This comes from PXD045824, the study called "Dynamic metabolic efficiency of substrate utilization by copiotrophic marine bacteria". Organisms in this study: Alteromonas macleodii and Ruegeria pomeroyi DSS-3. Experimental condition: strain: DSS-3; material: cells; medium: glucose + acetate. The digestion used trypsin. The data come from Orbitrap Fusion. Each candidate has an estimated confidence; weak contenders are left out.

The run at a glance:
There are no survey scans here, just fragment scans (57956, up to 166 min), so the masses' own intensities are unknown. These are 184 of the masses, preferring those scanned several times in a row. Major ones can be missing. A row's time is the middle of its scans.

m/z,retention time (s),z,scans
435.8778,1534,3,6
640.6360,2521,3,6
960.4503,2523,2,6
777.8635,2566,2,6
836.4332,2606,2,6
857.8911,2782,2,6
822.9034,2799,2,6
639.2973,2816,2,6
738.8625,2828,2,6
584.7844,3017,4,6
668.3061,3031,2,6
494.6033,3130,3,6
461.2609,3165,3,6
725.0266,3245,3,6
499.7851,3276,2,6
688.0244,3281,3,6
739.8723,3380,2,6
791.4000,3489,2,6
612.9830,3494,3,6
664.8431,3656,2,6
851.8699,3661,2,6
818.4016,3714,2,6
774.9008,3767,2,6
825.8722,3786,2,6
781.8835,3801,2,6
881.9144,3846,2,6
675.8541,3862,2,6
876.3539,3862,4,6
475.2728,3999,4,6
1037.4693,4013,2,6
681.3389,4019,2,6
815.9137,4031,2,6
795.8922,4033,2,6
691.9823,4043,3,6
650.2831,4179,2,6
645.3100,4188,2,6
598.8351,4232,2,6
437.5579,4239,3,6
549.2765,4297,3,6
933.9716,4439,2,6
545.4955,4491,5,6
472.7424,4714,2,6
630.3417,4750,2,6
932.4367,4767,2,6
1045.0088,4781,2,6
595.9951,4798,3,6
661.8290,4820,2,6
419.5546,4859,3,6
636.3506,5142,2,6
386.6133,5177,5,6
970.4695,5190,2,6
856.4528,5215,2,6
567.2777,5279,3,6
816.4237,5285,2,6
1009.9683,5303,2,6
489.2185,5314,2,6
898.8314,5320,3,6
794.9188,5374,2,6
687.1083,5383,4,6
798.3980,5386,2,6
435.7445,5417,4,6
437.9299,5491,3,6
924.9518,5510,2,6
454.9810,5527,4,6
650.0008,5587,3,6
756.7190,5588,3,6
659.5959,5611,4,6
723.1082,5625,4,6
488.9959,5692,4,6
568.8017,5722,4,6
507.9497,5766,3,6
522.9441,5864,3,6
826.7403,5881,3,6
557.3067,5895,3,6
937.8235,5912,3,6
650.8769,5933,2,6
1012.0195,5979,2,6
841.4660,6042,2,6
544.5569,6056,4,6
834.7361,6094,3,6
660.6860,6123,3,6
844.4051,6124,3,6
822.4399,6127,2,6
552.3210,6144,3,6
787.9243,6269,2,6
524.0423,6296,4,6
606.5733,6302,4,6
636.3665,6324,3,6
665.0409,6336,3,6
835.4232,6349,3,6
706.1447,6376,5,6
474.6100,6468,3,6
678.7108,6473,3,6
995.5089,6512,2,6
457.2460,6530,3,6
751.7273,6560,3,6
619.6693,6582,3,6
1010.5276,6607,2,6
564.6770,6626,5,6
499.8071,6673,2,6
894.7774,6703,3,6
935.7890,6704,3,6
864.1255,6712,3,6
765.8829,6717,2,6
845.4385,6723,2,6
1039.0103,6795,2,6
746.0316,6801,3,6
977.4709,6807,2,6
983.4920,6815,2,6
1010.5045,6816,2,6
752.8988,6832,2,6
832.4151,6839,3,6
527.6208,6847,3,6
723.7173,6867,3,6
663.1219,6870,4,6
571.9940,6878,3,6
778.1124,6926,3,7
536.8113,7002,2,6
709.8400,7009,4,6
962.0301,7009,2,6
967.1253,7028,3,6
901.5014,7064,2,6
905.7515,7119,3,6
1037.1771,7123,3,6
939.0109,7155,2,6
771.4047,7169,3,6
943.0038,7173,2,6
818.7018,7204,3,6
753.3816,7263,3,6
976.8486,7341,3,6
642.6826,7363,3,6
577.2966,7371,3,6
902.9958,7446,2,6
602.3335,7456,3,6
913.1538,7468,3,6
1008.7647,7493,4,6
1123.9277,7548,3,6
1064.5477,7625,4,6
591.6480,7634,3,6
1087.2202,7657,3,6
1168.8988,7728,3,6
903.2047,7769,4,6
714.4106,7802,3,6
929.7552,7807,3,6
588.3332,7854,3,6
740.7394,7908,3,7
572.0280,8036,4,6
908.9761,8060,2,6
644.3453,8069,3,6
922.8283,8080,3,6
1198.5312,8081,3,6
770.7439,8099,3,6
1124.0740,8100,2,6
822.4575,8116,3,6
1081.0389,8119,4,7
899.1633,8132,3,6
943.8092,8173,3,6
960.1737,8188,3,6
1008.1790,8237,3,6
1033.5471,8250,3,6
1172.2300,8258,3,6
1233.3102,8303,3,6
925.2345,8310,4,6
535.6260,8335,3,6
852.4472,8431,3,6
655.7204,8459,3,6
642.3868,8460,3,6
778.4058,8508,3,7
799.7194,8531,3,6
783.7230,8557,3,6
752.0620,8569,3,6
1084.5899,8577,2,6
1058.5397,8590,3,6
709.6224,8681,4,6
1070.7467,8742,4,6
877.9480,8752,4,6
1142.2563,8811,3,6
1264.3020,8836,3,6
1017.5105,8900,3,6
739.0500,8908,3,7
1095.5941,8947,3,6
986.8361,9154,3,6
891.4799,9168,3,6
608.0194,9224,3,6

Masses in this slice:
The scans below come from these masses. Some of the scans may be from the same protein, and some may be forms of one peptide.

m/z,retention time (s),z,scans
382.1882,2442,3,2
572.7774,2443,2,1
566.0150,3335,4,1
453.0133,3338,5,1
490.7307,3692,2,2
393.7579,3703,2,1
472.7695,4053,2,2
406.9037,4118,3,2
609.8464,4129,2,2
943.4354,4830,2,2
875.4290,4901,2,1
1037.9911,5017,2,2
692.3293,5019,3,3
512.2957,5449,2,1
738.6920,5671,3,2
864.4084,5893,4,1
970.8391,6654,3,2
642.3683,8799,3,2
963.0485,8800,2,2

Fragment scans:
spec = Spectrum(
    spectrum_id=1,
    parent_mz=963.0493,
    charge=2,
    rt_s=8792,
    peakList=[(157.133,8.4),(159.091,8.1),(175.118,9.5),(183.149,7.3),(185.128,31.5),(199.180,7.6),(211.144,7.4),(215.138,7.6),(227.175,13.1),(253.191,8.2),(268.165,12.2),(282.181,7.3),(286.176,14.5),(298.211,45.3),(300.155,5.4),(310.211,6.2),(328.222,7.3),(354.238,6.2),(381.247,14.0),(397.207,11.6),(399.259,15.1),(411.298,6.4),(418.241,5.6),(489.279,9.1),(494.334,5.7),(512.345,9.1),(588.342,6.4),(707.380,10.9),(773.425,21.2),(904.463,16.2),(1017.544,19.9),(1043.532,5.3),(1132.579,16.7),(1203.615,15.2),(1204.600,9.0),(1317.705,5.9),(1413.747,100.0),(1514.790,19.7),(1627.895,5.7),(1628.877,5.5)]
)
Likeliest peptide: ALLLTPLADLMGQVAATAR
Chance of being right: 99%
Source protein: Recombination protein RecR (recR, Q5LMJ4)
Peak labels: y(14) (1413.747); b(3) (298.211); b(2) (185.128); y(8) (773.425); y(10) (1017.544); y(15) (1514.790); y(11) (1132.579); y(9) (904.463); y(12) (1203.615); LL internal (227.175); PLAD internal (397.207); y(14)^2+ (707.380); y(1) (175.118); y(5) (489.279); b(5) (512.345); a(2) (157.133); LT internal (215.138); LL-CO internal (199.180); PL internal (211.144); PLA internal (282.181); LLT internal (328.222); PL-CO internal (183.149); b(4) (411.298); y(6) (588.342); LLT-H2O internal (310.211); b(5)-H2O (494.334); y(16) (1627.895); y(4) (418.241); LAD internal (300.155)

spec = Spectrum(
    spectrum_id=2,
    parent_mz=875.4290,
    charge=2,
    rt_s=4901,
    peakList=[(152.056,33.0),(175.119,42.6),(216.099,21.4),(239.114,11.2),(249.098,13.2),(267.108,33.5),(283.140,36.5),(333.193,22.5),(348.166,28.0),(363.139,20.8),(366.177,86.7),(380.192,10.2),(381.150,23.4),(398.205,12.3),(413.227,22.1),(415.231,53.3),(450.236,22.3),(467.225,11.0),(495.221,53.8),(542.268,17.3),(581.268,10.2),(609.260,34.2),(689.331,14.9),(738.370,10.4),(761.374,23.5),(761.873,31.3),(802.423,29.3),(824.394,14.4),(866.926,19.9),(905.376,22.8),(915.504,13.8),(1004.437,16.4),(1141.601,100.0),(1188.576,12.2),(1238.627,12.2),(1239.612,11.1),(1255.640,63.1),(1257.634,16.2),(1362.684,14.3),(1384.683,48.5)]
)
Likeliest peptide: DIHENPEILFETHR
Chance of being right: 99%
Source protein: Amidohydrolase family protein (SPO2808, Q5LPP0)
Peak labels: y(9) (1141.601); b(3) (366.177); y(10) (1255.640); b(4) (495.221); y(11) (1384.683); y(1) (175.119); b(5) (609.260); HE internal (267.108); y(12)^2+ isotope (761.873); y(6) (802.423); b(3)-H2O (348.166); y(12)^2+ (761.374); HEN internal (381.150); y(3) (413.227); HEN-H2O internal (363.139); precursor-NH3^2+ (866.926); y(4) (542.268); y(5) (689.331); y(7) (915.504); HE-H2O internal (249.098); y(10)-NH3 (1238.627); TH internal (239.114); a(4) (467.225); a(5) (581.268); IHE internal (380.192)

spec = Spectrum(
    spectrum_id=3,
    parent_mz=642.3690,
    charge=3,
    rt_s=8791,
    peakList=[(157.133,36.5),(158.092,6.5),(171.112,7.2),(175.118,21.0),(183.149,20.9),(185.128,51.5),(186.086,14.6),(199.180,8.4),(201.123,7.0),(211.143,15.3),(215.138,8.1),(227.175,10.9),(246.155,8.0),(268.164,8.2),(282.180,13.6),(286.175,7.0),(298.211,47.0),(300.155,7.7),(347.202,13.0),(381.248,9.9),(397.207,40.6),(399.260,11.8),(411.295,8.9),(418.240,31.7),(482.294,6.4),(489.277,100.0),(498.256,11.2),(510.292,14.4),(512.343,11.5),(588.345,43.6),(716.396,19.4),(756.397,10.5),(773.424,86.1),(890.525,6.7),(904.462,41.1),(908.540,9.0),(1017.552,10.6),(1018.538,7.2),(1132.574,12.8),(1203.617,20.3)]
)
The same neutral mass as scan 1, in a different charge state and at about the same time. Recurring here: that scan's y(4), y(5), y(6), y(8), y(9), y(10), y(11) and y(12).
Likeliest peptide: ALLLTPLADLMGQVAATAR
Chance of being right: 99%
Source protein: Recombination protein RecR (recR, Q5LMJ4)
Peak labels: y(5) (489.277); y(8) (773.424); b(2) (185.128); b(3) (298.211); y(6) (588.345); y(9) (904.462); PLAD internal (397.207); a(2) (157.133); y(4) (418.240); y(1) (175.118); PL-CO internal (183.149); y(12) (1203.617); y(7) (716.396); PL internal (211.143); GQ internal (186.086); PLADL internal (510.292); PLA internal (282.180); y(3) (347.202); y(11) (1132.574); b(5) (512.343); LL internal (227.175); y(10) (1017.552); y(8)-NH3 (756.397); b(9) (908.540); b(4) (411.295); LL-CO internal (199.180); LT internal (215.138); y(2) (246.155); LAD internal (300.155); VA internal (171.112); b(9)-H2O (890.525); y(1)-NH3 (158.092)

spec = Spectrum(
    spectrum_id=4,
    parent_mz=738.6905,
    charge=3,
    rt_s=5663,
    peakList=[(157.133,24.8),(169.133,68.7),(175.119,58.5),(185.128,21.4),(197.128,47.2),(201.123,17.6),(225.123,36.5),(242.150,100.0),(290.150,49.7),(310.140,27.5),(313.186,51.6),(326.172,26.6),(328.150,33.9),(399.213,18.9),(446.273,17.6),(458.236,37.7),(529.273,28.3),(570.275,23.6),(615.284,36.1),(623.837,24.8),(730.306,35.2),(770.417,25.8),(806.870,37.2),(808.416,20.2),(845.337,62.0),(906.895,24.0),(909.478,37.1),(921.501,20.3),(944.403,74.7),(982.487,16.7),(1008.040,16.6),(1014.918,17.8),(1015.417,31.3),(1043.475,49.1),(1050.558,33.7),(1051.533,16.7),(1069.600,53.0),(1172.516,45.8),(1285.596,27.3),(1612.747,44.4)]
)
Likeliest peptide: LQAAFAPTELEVVDDSESHR
Chance of being right: 99%
Source protein: BolA protein, truncation (SPO2849, Q5LPJ9)
Peak labels: b(2) (242.150); y(8) (944.403); y(7) (845.337); y(1) (175.119); b(3) (313.186); AAF internal (290.150); y(9) (1043.475); y(10) (1172.516); y(14) (1612.747); y(14)^2+ (806.870); b(2)-NH3 (225.123); y(5) (615.284); y(6) (730.306); PTE internal (328.150); PTE-H2O internal (310.140); y(11) (1285.596); PTELE internal (570.275); y(3) (399.213)

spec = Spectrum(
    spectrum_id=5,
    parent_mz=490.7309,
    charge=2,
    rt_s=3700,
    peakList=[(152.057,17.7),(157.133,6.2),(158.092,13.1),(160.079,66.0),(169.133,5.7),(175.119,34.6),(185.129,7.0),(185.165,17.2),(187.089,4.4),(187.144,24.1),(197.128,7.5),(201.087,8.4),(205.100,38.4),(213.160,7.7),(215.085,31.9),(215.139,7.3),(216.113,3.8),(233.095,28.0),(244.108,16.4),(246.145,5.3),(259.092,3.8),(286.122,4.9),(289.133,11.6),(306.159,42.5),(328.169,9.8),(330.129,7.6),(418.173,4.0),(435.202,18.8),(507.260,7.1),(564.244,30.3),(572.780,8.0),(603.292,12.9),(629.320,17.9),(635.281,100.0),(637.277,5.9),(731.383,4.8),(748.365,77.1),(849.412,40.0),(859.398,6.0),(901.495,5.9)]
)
Likeliest peptide: MTIAEEMR
Chance of being right: 99%
Source protein: BolA protein, truncation (SPO2849, Q5LPJ9)
Peak labels: y(5) (635.281); y(6) (748.365); y(2) (306.159); y(7) (849.412); a(2) (205.100); y(1) (175.119); b(2)-H2O (215.085); y(4) (564.244); b(2) (233.095); TI-CO internal (187.144); y(3) (435.202); y(1)-NH3 (158.092); y(2)-NH3 (289.133); b(3)-H2O (328.169); AE internal (201.087); AEE internal (330.129); TI-H2O internal (197.128); TI internal (215.139); IA internal (185.129); IA-CO internal (157.133); y(3)-NH3 (418.173); EE internal (259.092)

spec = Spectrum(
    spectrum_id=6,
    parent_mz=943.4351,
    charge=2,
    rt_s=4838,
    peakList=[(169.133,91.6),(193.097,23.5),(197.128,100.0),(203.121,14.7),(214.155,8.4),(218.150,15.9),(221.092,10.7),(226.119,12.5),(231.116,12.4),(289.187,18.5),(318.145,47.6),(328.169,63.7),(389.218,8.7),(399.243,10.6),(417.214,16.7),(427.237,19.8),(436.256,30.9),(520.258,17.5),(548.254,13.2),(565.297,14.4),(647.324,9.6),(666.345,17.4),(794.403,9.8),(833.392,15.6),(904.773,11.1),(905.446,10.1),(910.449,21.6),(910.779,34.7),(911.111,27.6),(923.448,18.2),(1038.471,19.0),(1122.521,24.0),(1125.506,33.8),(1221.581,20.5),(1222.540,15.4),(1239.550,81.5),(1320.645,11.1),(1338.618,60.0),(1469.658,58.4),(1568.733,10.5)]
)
Likeliest peptide: GYPVMVNSDEQTEFAAK
Chance of being right: 99%
Source protein: Amidohydrolase family protein (SPO2808, Q5LPP0)
Peak labels: PV internal (197.128); PV-CO internal (169.133); y(11) (1239.550); PVM internal (328.169); y(12) (1338.618); y(13) (1469.658); b(3) (318.145); y(10) (1125.506); y(4) (436.256); a(2) (193.097); PVMV internal (427.237); y(9) (1038.471); y(3) (289.187); y(8) (923.448); a(5) (520.258); y(6) (666.345); b(4) (417.214); y(2) (218.150); y(15)^2+ (833.392); VM-CO internal (203.121); y(5) (565.297); b(5) (548.254); VM internal (231.116); b(2) (221.092); y(14) (1568.733); y(7) (794.403); b(6) (647.324); a(4) (389.218)

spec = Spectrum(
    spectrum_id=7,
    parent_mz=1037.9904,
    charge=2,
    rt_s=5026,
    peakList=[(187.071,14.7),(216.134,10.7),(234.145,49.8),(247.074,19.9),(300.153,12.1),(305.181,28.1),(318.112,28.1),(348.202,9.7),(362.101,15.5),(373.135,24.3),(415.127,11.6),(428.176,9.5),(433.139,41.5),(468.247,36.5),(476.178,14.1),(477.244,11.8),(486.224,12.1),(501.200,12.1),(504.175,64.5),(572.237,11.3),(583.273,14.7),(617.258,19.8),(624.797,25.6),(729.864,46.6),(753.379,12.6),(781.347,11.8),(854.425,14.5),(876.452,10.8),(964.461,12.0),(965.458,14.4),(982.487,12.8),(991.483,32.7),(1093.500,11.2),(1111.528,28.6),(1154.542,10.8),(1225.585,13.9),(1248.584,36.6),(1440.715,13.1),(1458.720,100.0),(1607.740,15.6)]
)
Likeliest peptide: ADMDALPIHEQTGLDYASK
Chance of being right: 99%
Source protein: Amidohydrolase family protein (SPO2808, Q5LPP0)
Peak labels: y(13) (1458.720); b(5) (504.175); y(2) (234.145); y(13)^2+ (729.864); b(4) (433.139); y(11) (1248.584); y(4) (468.247); y(10) (1111.528); y(3) (305.181); b(3) (318.112); y(11)^2+ (624.797); DM internal (247.074); b(6) (617.258); b(15) (1607.740); DMD internal (362.101); b(2) (187.071); y(5) (583.273); y(8) (854.425); y(9)-NH3 (965.458); a(5) (476.178); y(13)-H2O (1440.715); y(9) (982.487); y(7) (753.379); DAL internal (300.153); b(9) (964.461); PIHE internal (477.244); b(4)-H2O (415.127); b(10) (1093.500); y(2)-H2O (216.134); PIH internal (348.202)

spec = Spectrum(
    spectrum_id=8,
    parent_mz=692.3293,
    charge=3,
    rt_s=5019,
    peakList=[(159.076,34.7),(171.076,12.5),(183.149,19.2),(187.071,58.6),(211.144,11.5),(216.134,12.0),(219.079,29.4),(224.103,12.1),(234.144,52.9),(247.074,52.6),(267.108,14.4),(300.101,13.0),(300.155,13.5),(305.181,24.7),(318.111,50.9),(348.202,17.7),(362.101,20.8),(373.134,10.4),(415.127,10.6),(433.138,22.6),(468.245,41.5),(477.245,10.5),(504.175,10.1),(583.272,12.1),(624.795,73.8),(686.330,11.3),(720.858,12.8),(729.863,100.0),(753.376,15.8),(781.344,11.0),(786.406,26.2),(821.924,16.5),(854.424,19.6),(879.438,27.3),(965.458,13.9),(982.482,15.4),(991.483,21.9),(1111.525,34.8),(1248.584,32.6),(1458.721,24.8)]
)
The same neutral mass as scan 7, in a different charge state and at about the same time. Recurring here: scan 7's y(7), y(8), y(9), y(10), y(11), y(11)^2+, y(13) and y(13)^2+.
Likeliest peptide: ADMDALPIHEQTGLDYASK
Chance of being right: 99%
Source protein: Amidohydrolase family protein (SPO2808, Q5LPP0)
Peak labels: y(13)^2+ (729.863); y(11)^2+ (624.795); b(2) (187.071); y(2) (234.144); DM internal (247.074); b(3) (318.111); y(4) (468.245); y(10) (1111.525); a(2) (159.076); y(11) (1248.584); DM-CO internal (219.079); y(16)^2+ (879.438); y(14)^2+ (786.406); y(13) (1458.721); y(3) (305.181); b(4) (433.138); DMD internal (362.101); y(8) (854.424); LP-CO internal (183.149); PIH internal (348.202); y(15)^2+ (821.924); y(7) (753.376); y(9) (982.482); HE internal (267.108); y(9)-NH3 (965.458); DAL internal (300.155); b(3)-H2O (300.101); y(13)-H2O^2+ (720.858); y(5) (583.272); y(2)-H2O (216.134); LP internal (211.144); precursor-H2O^3+ (686.330); b(4)-H2O (415.127); PIHE internal (477.245); b(5) (504.175)

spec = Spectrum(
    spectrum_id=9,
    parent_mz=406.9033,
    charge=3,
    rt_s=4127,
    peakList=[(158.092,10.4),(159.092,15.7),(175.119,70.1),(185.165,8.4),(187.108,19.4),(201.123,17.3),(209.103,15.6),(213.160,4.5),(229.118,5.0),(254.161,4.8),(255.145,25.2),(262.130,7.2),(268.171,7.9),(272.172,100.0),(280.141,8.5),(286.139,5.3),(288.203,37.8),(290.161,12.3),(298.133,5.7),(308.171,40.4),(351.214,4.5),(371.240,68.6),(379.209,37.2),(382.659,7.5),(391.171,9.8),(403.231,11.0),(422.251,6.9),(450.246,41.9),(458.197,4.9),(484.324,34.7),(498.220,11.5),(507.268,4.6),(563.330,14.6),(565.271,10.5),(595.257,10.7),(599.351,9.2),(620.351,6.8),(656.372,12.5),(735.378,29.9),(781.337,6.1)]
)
Likeliest peptide: AVHAALGDIVPR
Chance of being right: 99%
Source protein: BolA protein, truncation (SPO2849, Q5LPJ9)
Peak labels: y(2) (272.172); y(1) (175.119); y(3) (371.240); b(5) (450.246); b(3) (308.171); b(4) (379.209); y(4) (484.324); b(8) (735.378); y(2)-NH3 (255.145); DI-CO internal (201.123); HA internal (209.103); b(6) (563.330); y(6) (656.372); b(3)-H2O (290.161); y(1)-NH3 (158.092); y(5) (599.351); HAA internal (280.141); IV-CO internal (185.165); a(5) (422.251); b(7) (620.351); LGD internal (286.139); DI internal (229.118); y(2)-H2O (254.161); a(4) (351.214); IV internal (213.160)

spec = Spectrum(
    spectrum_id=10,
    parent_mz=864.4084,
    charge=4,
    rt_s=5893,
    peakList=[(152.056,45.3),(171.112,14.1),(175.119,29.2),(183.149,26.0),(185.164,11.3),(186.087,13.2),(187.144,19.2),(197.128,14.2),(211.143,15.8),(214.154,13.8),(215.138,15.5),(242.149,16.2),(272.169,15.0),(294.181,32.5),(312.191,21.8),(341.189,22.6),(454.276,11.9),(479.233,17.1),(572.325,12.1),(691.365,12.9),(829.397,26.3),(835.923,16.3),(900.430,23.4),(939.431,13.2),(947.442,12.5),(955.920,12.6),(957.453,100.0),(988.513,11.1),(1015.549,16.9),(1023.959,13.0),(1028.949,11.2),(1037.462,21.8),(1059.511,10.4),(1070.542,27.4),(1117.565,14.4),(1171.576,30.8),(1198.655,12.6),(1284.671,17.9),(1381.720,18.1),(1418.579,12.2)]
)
Likeliest peptide: IGQGSNVQENC(cam)VMHIDAGYPLTIGANC(cam)TIGHK
Chance of being right: 90%
Source protein: Bacterial transferase family protein (SPO1946, Q5LS24)
Peak labels: y(9) (957.453); PLT-H2O internal (294.181); y(11) (1171.576); y(10) (1070.542); y(7) (829.397); PL-CO internal (183.149); y(8) (900.430); y(3) (341.189); PLT internal (312.191); b(19)^2+ (1037.462); LT-CO internal (187.144); y(13) (1381.720); y(12) (1284.671); y(9)^2+ (479.233); IGA internal (242.149); PL internal (211.143); LT internal (215.138); LT-H2O internal (197.128); b(2) (171.112); GQ internal (186.087); y(9)-H2O (939.431); y(13)^2+ (691.365); b(18)^2+ (955.920); y(4) (454.276); b(19)-NH3^2+ (1028.949)

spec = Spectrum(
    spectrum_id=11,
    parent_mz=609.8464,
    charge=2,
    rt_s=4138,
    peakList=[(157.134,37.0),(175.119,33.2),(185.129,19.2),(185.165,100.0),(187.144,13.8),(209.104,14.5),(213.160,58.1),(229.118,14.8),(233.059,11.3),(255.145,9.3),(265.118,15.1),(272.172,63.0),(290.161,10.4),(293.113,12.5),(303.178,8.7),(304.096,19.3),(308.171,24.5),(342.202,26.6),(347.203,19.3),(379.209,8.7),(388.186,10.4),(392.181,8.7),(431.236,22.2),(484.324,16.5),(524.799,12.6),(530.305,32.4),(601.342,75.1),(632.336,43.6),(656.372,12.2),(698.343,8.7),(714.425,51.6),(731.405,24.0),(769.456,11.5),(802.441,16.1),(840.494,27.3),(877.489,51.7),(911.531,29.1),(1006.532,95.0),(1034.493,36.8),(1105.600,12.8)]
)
Same neutral mass as scan 9, at another charge and at about the same time. The peaks in common include scan 9's b(3), b(4), y(1), y(2), y(4) and y(6).
Likeliest peptide: AVHAALGDIVPR
Chance of being right: 90%
Source protein: BolA protein, truncation (SPO2849, Q5LPJ9)
Peak labels: precursor-NH3^2+ (601.342); y(2) (272.172); y(1) (175.119); y(9) (911.531); y(8) (840.494); b(3) (308.171); y(4) (484.324); y(10)^2+ (524.799); y(6) (656.372); y(7) (769.456); b(3)-H2O (290.161); y(2)-NH3 (255.145); b(4) (379.209)
Further peaks fit a co-eluting peptide: IVEYLAVQQR/2 at m/z 609.85, with b(2) (213.160); y(2) (303.178); b(3) (342.202); y(3) (431.236); y(4) (530.305); y(6) (714.425); y(7) (877.489); y(8) (1006.532); y(9) (1105.600)

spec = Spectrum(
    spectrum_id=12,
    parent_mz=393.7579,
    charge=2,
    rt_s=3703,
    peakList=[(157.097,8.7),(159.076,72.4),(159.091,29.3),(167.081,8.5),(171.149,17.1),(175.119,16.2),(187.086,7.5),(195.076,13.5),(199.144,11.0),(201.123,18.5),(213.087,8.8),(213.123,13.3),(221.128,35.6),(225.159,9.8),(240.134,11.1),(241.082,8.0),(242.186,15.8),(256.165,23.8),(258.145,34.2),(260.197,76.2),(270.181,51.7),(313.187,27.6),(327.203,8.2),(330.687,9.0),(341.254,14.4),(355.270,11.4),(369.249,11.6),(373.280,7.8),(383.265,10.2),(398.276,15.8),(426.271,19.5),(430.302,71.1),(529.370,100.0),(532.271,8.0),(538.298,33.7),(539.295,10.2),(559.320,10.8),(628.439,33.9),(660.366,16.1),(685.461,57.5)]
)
Likeliest peptide: TGVVGIIK
Chance of being right: 99%
Source protein: Amidohydrolase family protein (SPO2808, Q5LPP0)
Peak labels: y(5) (529.370); y(2) (260.197); b(2) (159.076); y(4) (430.302); y(7) (685.461); VGI internal (270.181); b(3) (258.145); y(6) (628.439); GVVG internal (313.187); GVV internal (256.165); VV-CO internal (171.149); y(2)-H2O (242.186); VVGI internal (369.249); y(3)-H2O (355.270); b(3)-H2O (240.134); VV internal (199.144); VGII internal (383.265); GV internal (157.097); y(3) (373.280)

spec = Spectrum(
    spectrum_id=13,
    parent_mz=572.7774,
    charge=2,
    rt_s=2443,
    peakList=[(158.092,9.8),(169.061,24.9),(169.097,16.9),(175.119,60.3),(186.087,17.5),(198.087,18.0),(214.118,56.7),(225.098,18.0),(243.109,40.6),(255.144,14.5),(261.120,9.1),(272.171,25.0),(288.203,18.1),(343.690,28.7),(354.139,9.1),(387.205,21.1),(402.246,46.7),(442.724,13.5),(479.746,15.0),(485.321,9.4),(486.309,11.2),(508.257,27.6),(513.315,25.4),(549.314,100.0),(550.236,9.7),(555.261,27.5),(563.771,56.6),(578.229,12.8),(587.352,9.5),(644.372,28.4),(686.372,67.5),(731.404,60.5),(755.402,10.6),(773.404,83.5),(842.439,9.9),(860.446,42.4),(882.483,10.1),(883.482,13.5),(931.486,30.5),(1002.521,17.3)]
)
Likeliest peptide: EGGQSHFNIR
Chance of being right: 99%
Source protein: BolA protein, truncation (SPO2849, Q5LPJ9)
Peak labels: y(4) (549.314); y(6) (773.404); y(5) (686.372); y(1) (175.119); precursor-H2O^2+ (563.771); y(3) (402.246); GGQ internal (243.109); y(5)^2+ (343.690); y(9)^2+ (508.257); b(2)-H2O (169.061); y(6)^2+ (387.205); y(2) (288.203); SH internal (225.098); GQ internal (186.087); y(8)^2+ (479.746); y(7)-NH3^2+ (442.724); b(6)-H2O (578.229); y(1)-NH3 (158.092); b(4)-H2O (354.139)
Further peaks fit a co-eluting peptide: AAAAESGTTLPR/2 at m/z 572.80, with b(3) (214.118); y(2) (272.171); y(5) (587.352); y(6) (644.372); y(7) (731.404); y(8) (860.446); y(9) (931.486); y(10) (1002.521)

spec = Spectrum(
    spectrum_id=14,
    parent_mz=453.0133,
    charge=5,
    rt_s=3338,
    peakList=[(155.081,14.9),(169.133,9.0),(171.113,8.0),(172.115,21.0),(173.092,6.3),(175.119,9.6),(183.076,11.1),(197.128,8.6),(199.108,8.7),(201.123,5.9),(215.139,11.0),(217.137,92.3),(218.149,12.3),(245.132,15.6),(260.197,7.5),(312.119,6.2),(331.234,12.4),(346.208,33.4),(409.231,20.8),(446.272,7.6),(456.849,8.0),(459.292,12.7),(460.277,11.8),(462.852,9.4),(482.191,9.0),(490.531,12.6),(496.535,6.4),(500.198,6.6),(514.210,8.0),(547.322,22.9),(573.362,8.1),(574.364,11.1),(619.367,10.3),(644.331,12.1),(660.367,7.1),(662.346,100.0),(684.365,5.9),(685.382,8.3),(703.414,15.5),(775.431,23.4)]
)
Likeliest peptide: TPNAMHAC(cam)GHDGHTAMLLGAAK
Chance of being right: 90%
Source protein: Amidohydrolase family protein (SPO2808, Q5LPP0)
Peak labels: y(4) (346.208); y(7) (703.414); y(5) (459.292); y(2) (218.149); b(13)^3+ (462.852); b(2) (199.108); a(2) (171.113); b(14)^3+ (496.535); y(2)-NH3 (201.123)

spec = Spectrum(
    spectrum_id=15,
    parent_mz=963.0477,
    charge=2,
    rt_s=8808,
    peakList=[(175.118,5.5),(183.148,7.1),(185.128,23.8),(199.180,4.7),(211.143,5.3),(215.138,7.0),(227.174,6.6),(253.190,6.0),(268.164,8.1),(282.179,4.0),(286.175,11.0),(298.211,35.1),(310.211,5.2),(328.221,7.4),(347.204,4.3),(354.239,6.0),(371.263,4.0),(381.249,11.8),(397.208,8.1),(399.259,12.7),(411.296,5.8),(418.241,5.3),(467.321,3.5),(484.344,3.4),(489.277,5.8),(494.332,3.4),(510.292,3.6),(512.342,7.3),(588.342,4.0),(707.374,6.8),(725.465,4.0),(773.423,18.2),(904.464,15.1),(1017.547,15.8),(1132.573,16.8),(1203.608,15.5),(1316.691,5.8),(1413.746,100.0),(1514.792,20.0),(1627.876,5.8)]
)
The same precursor as scan 1 and at about the same time. The peaks in common include that scan's y(9), y(10), y(11), y(12), y(14), y(14)^2+, y(15) and y(16).
Likeliest peptide: ALLLTPLADLMGQVAATAR
Chance of being right: 99%
Source protein: Recombination protein RecR (recR, Q5LMJ4)
Peak labels: y(14) (1413.746); b(3) (298.211); b(2) (185.128); y(15) (1514.792); y(8) (773.423); y(11) (1132.573); y(10) (1017.547); y(12) (1203.608); y(9) (904.464); PLAD internal (397.208); LLT internal (328.221); b(5) (512.342); PL-CO internal (183.148); LT internal (215.138); y(14)^2+ (707.374); LL internal (227.174); y(13) (1316.691); b(4) (411.296); y(5) (489.277); y(16) (1627.876); y(1) (175.118); y(4) (418.241); PL internal (211.143); LLT-H2O internal (310.211); LL-CO internal (199.180); y(3) (347.204); y(6) (588.342); PLA internal (282.179); PLADL internal (510.292); b(5)-H2O (494.332); a(5) (484.344)

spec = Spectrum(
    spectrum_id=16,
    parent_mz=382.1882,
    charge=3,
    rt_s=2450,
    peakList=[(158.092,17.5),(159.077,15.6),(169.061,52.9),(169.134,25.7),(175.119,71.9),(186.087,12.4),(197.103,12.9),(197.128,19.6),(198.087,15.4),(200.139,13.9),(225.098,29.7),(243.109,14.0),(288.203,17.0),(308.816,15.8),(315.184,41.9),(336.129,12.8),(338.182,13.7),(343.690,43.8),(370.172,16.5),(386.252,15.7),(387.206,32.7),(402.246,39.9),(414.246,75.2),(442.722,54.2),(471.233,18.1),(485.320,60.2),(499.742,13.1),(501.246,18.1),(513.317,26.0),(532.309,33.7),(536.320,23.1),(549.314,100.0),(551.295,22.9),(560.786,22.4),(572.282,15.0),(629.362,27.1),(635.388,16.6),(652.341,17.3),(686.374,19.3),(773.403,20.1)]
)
Same neutral mass as scan 13, at another charge and at about the same time. The peaks in common include that scan's y(1), y(2), y(3), y(4), y(5), y(5)^2+, y(6) and y(6)^2+.
Likeliest peptide: EGGQSHFNIR
Chance of being right: 99%
Source protein: BolA protein, truncation (SPO2849, Q5LPJ9)
Peak labels: y(4) (549.314); y(1) (175.119); y(7)-NH3^2+ (442.722); b(2)-H2O (169.061); y(5)^2+ (343.690); y(3) (402.246); y(6)^2+ (387.206); SH internal (225.098); y(6) (773.403); y(5) (686.374); y(8)-NH3^2+ (471.233); y(1)-NH3 (158.092); y(2) (288.203); a(2) (159.077); GGQ internal (243.109); y(9)-NH3^2+ (499.742); SH-CO internal (197.103); GQ internal (186.087)

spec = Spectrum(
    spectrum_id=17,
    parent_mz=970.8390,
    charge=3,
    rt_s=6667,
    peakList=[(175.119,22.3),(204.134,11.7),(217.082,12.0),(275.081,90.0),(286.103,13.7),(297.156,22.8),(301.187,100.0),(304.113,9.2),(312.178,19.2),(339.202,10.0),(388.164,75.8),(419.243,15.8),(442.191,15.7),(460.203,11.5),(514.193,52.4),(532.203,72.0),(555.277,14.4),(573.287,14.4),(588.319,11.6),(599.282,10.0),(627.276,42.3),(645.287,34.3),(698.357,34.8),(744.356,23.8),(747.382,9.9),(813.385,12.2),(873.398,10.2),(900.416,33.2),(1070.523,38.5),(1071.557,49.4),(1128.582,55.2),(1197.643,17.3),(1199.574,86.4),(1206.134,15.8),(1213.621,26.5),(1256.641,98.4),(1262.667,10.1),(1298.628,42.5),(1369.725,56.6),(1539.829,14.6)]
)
Likeliest peptide: NC(cam)LIGAGALITENKEIPDNSLVMGVPGK
Chance of being right: 60%
Not ruled out: another sequence or form - 40%
Source protein: Bacterial transferase family protein (SPO1946, Q5LS24), if the peptide is right
Peak labels: y(3) (301.187); b(2) (275.081); b(3) (388.164); b(12) (1213.621); y(2) (204.134); y(6) (588.319)

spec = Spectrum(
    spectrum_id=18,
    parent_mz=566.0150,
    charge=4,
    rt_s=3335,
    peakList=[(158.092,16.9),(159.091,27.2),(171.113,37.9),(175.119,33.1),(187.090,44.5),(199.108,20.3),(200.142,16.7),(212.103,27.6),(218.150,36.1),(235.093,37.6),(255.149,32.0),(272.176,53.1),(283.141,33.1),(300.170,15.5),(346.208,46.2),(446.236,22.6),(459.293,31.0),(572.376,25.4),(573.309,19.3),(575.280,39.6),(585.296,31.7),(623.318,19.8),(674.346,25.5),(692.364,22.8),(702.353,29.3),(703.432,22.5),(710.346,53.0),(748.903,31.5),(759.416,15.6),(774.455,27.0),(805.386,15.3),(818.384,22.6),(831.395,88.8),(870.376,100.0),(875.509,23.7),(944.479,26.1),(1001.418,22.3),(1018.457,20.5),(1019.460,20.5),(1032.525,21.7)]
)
The same neutral mass as scan 14, in a different charge state and at about the same time. The peaks in common include that scan's b(2), y(2), y(4) and y(5).
Likeliest peptide: TPNAMHAC(cam)GHDGHTAMLLGAAK
Chance of being right: 90%
Source protein: Amidohydrolase family protein (SPO2808, Q5LPP0)
Peak labels: y(4) (346.208); a(2) (171.113); y(2) (218.150); PNA internal (283.141); y(5) (459.293); y(8) (774.455); y(6) (572.376); y(9) (875.509); b(2) (199.108); y(16)^2+ (805.386)
Further peaks fit a co-eluting peptide: FGRPSASDAEVEEAAR/3 at m/z 564.60, with y(1) (175.119); y(4) (446.236); y(5) (575.280); y(6) (674.346); b(8) (818.384); b(10) (1018.457)

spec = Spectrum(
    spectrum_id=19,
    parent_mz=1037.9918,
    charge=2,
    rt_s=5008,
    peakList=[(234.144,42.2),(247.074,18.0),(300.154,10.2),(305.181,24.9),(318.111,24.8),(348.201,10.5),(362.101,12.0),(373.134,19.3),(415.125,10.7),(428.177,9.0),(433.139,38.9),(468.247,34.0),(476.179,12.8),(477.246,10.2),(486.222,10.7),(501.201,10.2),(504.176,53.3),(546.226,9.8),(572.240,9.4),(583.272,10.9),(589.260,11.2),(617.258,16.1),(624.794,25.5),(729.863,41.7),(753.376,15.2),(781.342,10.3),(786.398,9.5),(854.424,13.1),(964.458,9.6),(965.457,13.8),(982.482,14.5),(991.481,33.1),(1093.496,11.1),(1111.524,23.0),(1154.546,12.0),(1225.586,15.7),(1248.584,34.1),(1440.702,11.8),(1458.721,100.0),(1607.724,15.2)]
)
The same precursor as scan 7 and at about the same time. Recurring here: scan 7's y(7), y(8), y(9), y(10), y(11), y(11)^2+, y(13) and y(13)^2+.
Likeliest peptide: ADMDALPIHEQTGLDYASK
Chance of being right: 99%
Source protein: Amidohydrolase family protein (SPO2808, Q5LPP0)
Peak labels: y(13) (1458.721); b(5) (504.176); y(2) (234.144); y(13)^2+ (729.863); b(4) (433.139); y(11) (1248.584); y(4) (468.247); y(11)^2+ (624.794); y(3) (305.181); b(3) (318.111); y(10) (1111.524); DM internal (247.074); b(6) (617.258); y(7) (753.376); b(15) (1607.724); y(9) (982.482); y(9)-NH3 (965.457); y(8) (854.424); a(5) (476.179); DMD internal (362.101); y(13)-H2O (1440.702); a(6) (589.260); b(10) (1093.496); y(5) (583.272); b(4)-H2O (415.125); PIH internal (348.201); DAL internal (300.154); PIHE internal (477.246); b(9) (964.458); y(14)^2+ (786.398)

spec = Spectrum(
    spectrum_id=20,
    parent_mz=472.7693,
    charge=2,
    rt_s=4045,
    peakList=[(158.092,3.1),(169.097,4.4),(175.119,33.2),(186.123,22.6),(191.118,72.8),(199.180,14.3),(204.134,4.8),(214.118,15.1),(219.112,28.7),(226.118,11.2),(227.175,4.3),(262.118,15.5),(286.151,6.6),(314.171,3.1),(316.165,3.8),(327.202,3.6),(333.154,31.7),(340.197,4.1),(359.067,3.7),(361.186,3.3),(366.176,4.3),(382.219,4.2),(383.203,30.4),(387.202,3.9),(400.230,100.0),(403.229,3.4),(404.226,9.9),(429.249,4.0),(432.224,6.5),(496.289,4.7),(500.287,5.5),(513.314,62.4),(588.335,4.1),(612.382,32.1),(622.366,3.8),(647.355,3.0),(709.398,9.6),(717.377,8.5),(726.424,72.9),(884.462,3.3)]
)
Likeliest peptide: AFNVIPQR
Chance of being right: 99%
Source protein: Amidohydrolase family protein (SPO2808, Q5LPP0)
Peak labels: y(3) (400.230); y(6) (726.424); a(2) (191.118); y(4) (513.314); y(1) (175.119); y(5) (612.382); b(3) (333.154); y(3)-NH3 (383.203); b(2) (219.112); NV-CO internal (186.123); FN internal (262.118); NV internal (214.118); PQ internal (226.118); a(4) (404.226); y(6)-NH3 (709.398); y(2)-NH3 (286.151); b(4) (432.224); y(4)-NH3 (496.289); y(3)-H2O (382.219); NVI internal (327.202); FNV internal (361.186); y(1)-NH3 (158.092)

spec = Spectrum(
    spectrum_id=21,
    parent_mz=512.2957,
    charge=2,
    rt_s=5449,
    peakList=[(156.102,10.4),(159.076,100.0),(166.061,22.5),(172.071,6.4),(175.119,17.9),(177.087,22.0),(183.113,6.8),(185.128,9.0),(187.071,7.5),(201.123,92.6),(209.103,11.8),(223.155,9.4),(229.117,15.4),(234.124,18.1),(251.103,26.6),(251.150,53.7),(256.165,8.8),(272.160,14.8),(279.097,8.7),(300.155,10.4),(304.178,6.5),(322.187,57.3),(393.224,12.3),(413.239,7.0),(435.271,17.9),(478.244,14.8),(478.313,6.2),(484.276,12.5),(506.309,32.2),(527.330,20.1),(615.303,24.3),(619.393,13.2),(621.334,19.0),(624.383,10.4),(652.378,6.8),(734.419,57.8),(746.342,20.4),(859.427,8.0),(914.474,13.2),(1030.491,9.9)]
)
Likeliest peptide: IHALALDIGT
Chance of being right: 99%
Source protein: BolA protein, truncation (SPO2849, Q5LPJ9)
Peak labels: y(2)-H2O (159.076); LD-CO internal (201.123); b(7) (734.419); b(3) (322.187); b(2) (251.150); b(5) (506.309); y(2) (177.087); b(4) (435.271); LD internal (229.117); y(3)-H2O (272.160); b(6) (619.393); HALA internal (393.224); HA internal (209.103); ALD internal (300.155); a(2) (223.155); AL internal (185.128); ALA internal (256.165); LALD internal (413.239); b(3)-H2O (304.178); a(5) (478.313)
Further peaks fit a co-eluting peptide: GLIRPDFDPPALAR/3 at m/z 513.29, with y(1) (175.119); y(5) (527.330); y(6) (624.383); b(6) (652.378); b(8) (914.474)

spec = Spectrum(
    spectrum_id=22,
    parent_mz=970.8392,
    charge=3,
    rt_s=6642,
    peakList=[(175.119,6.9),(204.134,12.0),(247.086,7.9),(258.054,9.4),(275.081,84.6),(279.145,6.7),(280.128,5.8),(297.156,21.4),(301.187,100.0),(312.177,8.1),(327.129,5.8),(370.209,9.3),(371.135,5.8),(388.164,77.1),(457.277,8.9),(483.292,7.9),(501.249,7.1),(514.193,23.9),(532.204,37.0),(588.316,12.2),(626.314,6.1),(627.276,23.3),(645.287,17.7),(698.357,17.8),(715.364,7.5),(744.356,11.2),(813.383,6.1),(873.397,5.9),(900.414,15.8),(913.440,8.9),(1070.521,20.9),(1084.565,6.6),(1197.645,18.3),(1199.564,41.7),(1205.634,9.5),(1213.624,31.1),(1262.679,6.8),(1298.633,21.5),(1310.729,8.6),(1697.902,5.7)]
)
Likeliest peptide: NC(cam)LIGAGALITENKEIPDNSLVMGVPGK
Chance of being right: 90%
Source protein: Bacterial transferase family protein (SPO1946, Q5LS24)
Peak labels: y(3) (301.187); b(2) (275.081); b(3) (388.164); b(12) (1213.624); y(6) (588.316); y(2) (204.134); y(24)^2+ (1205.634); b(2)-NH3 (258.054); y(5) (457.277); a(2) (247.086); b(4) (501.249); PDNSLV internal (626.314); PDN internal (327.129); b(3)-NH3 (371.135); b(16) (1697.902)

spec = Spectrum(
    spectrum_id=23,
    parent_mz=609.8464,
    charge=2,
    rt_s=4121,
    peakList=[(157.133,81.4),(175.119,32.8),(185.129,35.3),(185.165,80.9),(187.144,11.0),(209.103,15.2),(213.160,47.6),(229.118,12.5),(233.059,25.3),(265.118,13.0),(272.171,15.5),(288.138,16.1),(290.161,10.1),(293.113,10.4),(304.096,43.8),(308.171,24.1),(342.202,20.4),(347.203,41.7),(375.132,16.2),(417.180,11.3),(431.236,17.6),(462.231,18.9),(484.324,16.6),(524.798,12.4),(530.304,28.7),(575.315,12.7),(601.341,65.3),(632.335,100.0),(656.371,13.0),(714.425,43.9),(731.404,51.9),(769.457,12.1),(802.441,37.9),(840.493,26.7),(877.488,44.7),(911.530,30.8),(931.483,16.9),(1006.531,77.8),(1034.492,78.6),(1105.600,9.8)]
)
The same precursor as scan 11 and at about the same time. Recurring here: that scan's y(1), y(2), y(4), y(6), y(7), y(8), y(9) and y(10)^2+.
Likeliest peptide: AVHAALGDIVPR
Chance of being right: 90%
Source protein: BolA protein, truncation (SPO2849, Q5LPJ9)
Peak labels: precursor-NH3^2+ (601.341); y(1) (175.119); y(9) (911.530); y(8) (840.493); b(3) (308.171); y(4) (484.324); y(2) (272.171); y(6) (656.371); y(10)^2+ (524.798); y(7) (769.457); b(3)-H2O (290.161)
Further peaks fit a co-eluting peptide: IVEYLAVQQR/2 at m/z 609.85, with b(2) (213.160); b(3) (342.202); y(3) (431.236); y(4) (530.304); y(6) (714.425); y(7) (877.488); y(8) (1006.531); y(9) (1105.600)

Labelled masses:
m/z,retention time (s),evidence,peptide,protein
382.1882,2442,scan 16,EGGQSHFNIR,"BolA protein, truncation (Q5LPJ9)"
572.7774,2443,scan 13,EGGQSHFNIR,"BolA protein, truncation (Q5LPJ9)"
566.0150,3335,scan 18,TPNAMHAC(cam)GHDGHTAMLLGAAK,Amidohydrolase family protein (Q5LPP0)
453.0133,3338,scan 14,TPNAMHAC(cam)GHDGHTAMLLGAAK,Amidohydrolase family protein (Q5LPP0)
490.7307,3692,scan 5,MTIAEEMR,"BolA protein, truncation (Q5LPJ9)"
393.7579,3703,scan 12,TGVVGIIK,Amidohydrolase family protein (Q5LPP0)
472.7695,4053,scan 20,AFNVIPQR,Amidohydrolase family protein (Q5LPP0)
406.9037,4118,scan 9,AVHAALGDIVPR,"BolA protein, truncation (Q5LPJ9)"
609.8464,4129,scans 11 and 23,AVHAALGDIVPR,"BolA protein, truncation (Q5LPJ9)"
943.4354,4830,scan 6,GYPVMVNSDEQTEFAAK,Amidohydrolase family protein (Q5LPP0)
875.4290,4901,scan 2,DIHENPEILFETHR,Amidohydrolase family protein (Q5LPP0)
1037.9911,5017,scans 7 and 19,ADMDALPIHEQTGLDYASK,Amidohydrolase family protein (Q5LPP0)
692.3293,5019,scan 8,ADMDALPIHEQTGLDYASK,Amidohydrolase family protein (Q5LPP0)
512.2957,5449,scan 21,IHALALDIGT,"BolA protein, truncation (Q5LPJ9)"
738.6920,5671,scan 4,LQAAFAPTELEVVDDSESHR,"BolA protein, truncation (Q5LPJ9)"
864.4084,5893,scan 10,IGQGSNVQENC(cam)VMHIDAGYPLTIGANC(cam)TIGHK,Bacterial transferase family protein (Q5LS24)
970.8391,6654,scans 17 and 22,NC(cam)LIGAGALITENKEIPDNSLVMGVPGK,Bacterial transferase family protein (Q5LS24)
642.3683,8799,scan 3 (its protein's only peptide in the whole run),ALLLTPLADLMGQVAATAR,recR (rests on one peptide)
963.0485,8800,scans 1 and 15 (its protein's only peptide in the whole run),ALLLTPLADLMGQVAATAR,recR (rests on one peptide)

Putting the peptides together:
- Scans 2, 6, 7, 8, 12, 14, 18, 19 and 20: 6 peptides of Amidohydrolase family protein (SPO2808, Q5LPP0). These scans cover residues 20-33, 57-64, 78-118, 247-254 and 298-314 of its 387 residues.
- Scans 4, 5, 9, 11, 13, 16, 21 and 23: 5 peptides of BolA protein, truncation (SPO2849, Q5LPJ9). These scans cover residues 1-8, 11-30, 37-46 and 63-84 of its 84 residues.
- Scans 10 and 22: 2 peptides of Bacterial transferase family protein (SPO1946, Q5LS24). These scans cover residues 52-83 and 112-139 of its 174 residues. Scan 17 may belong here too.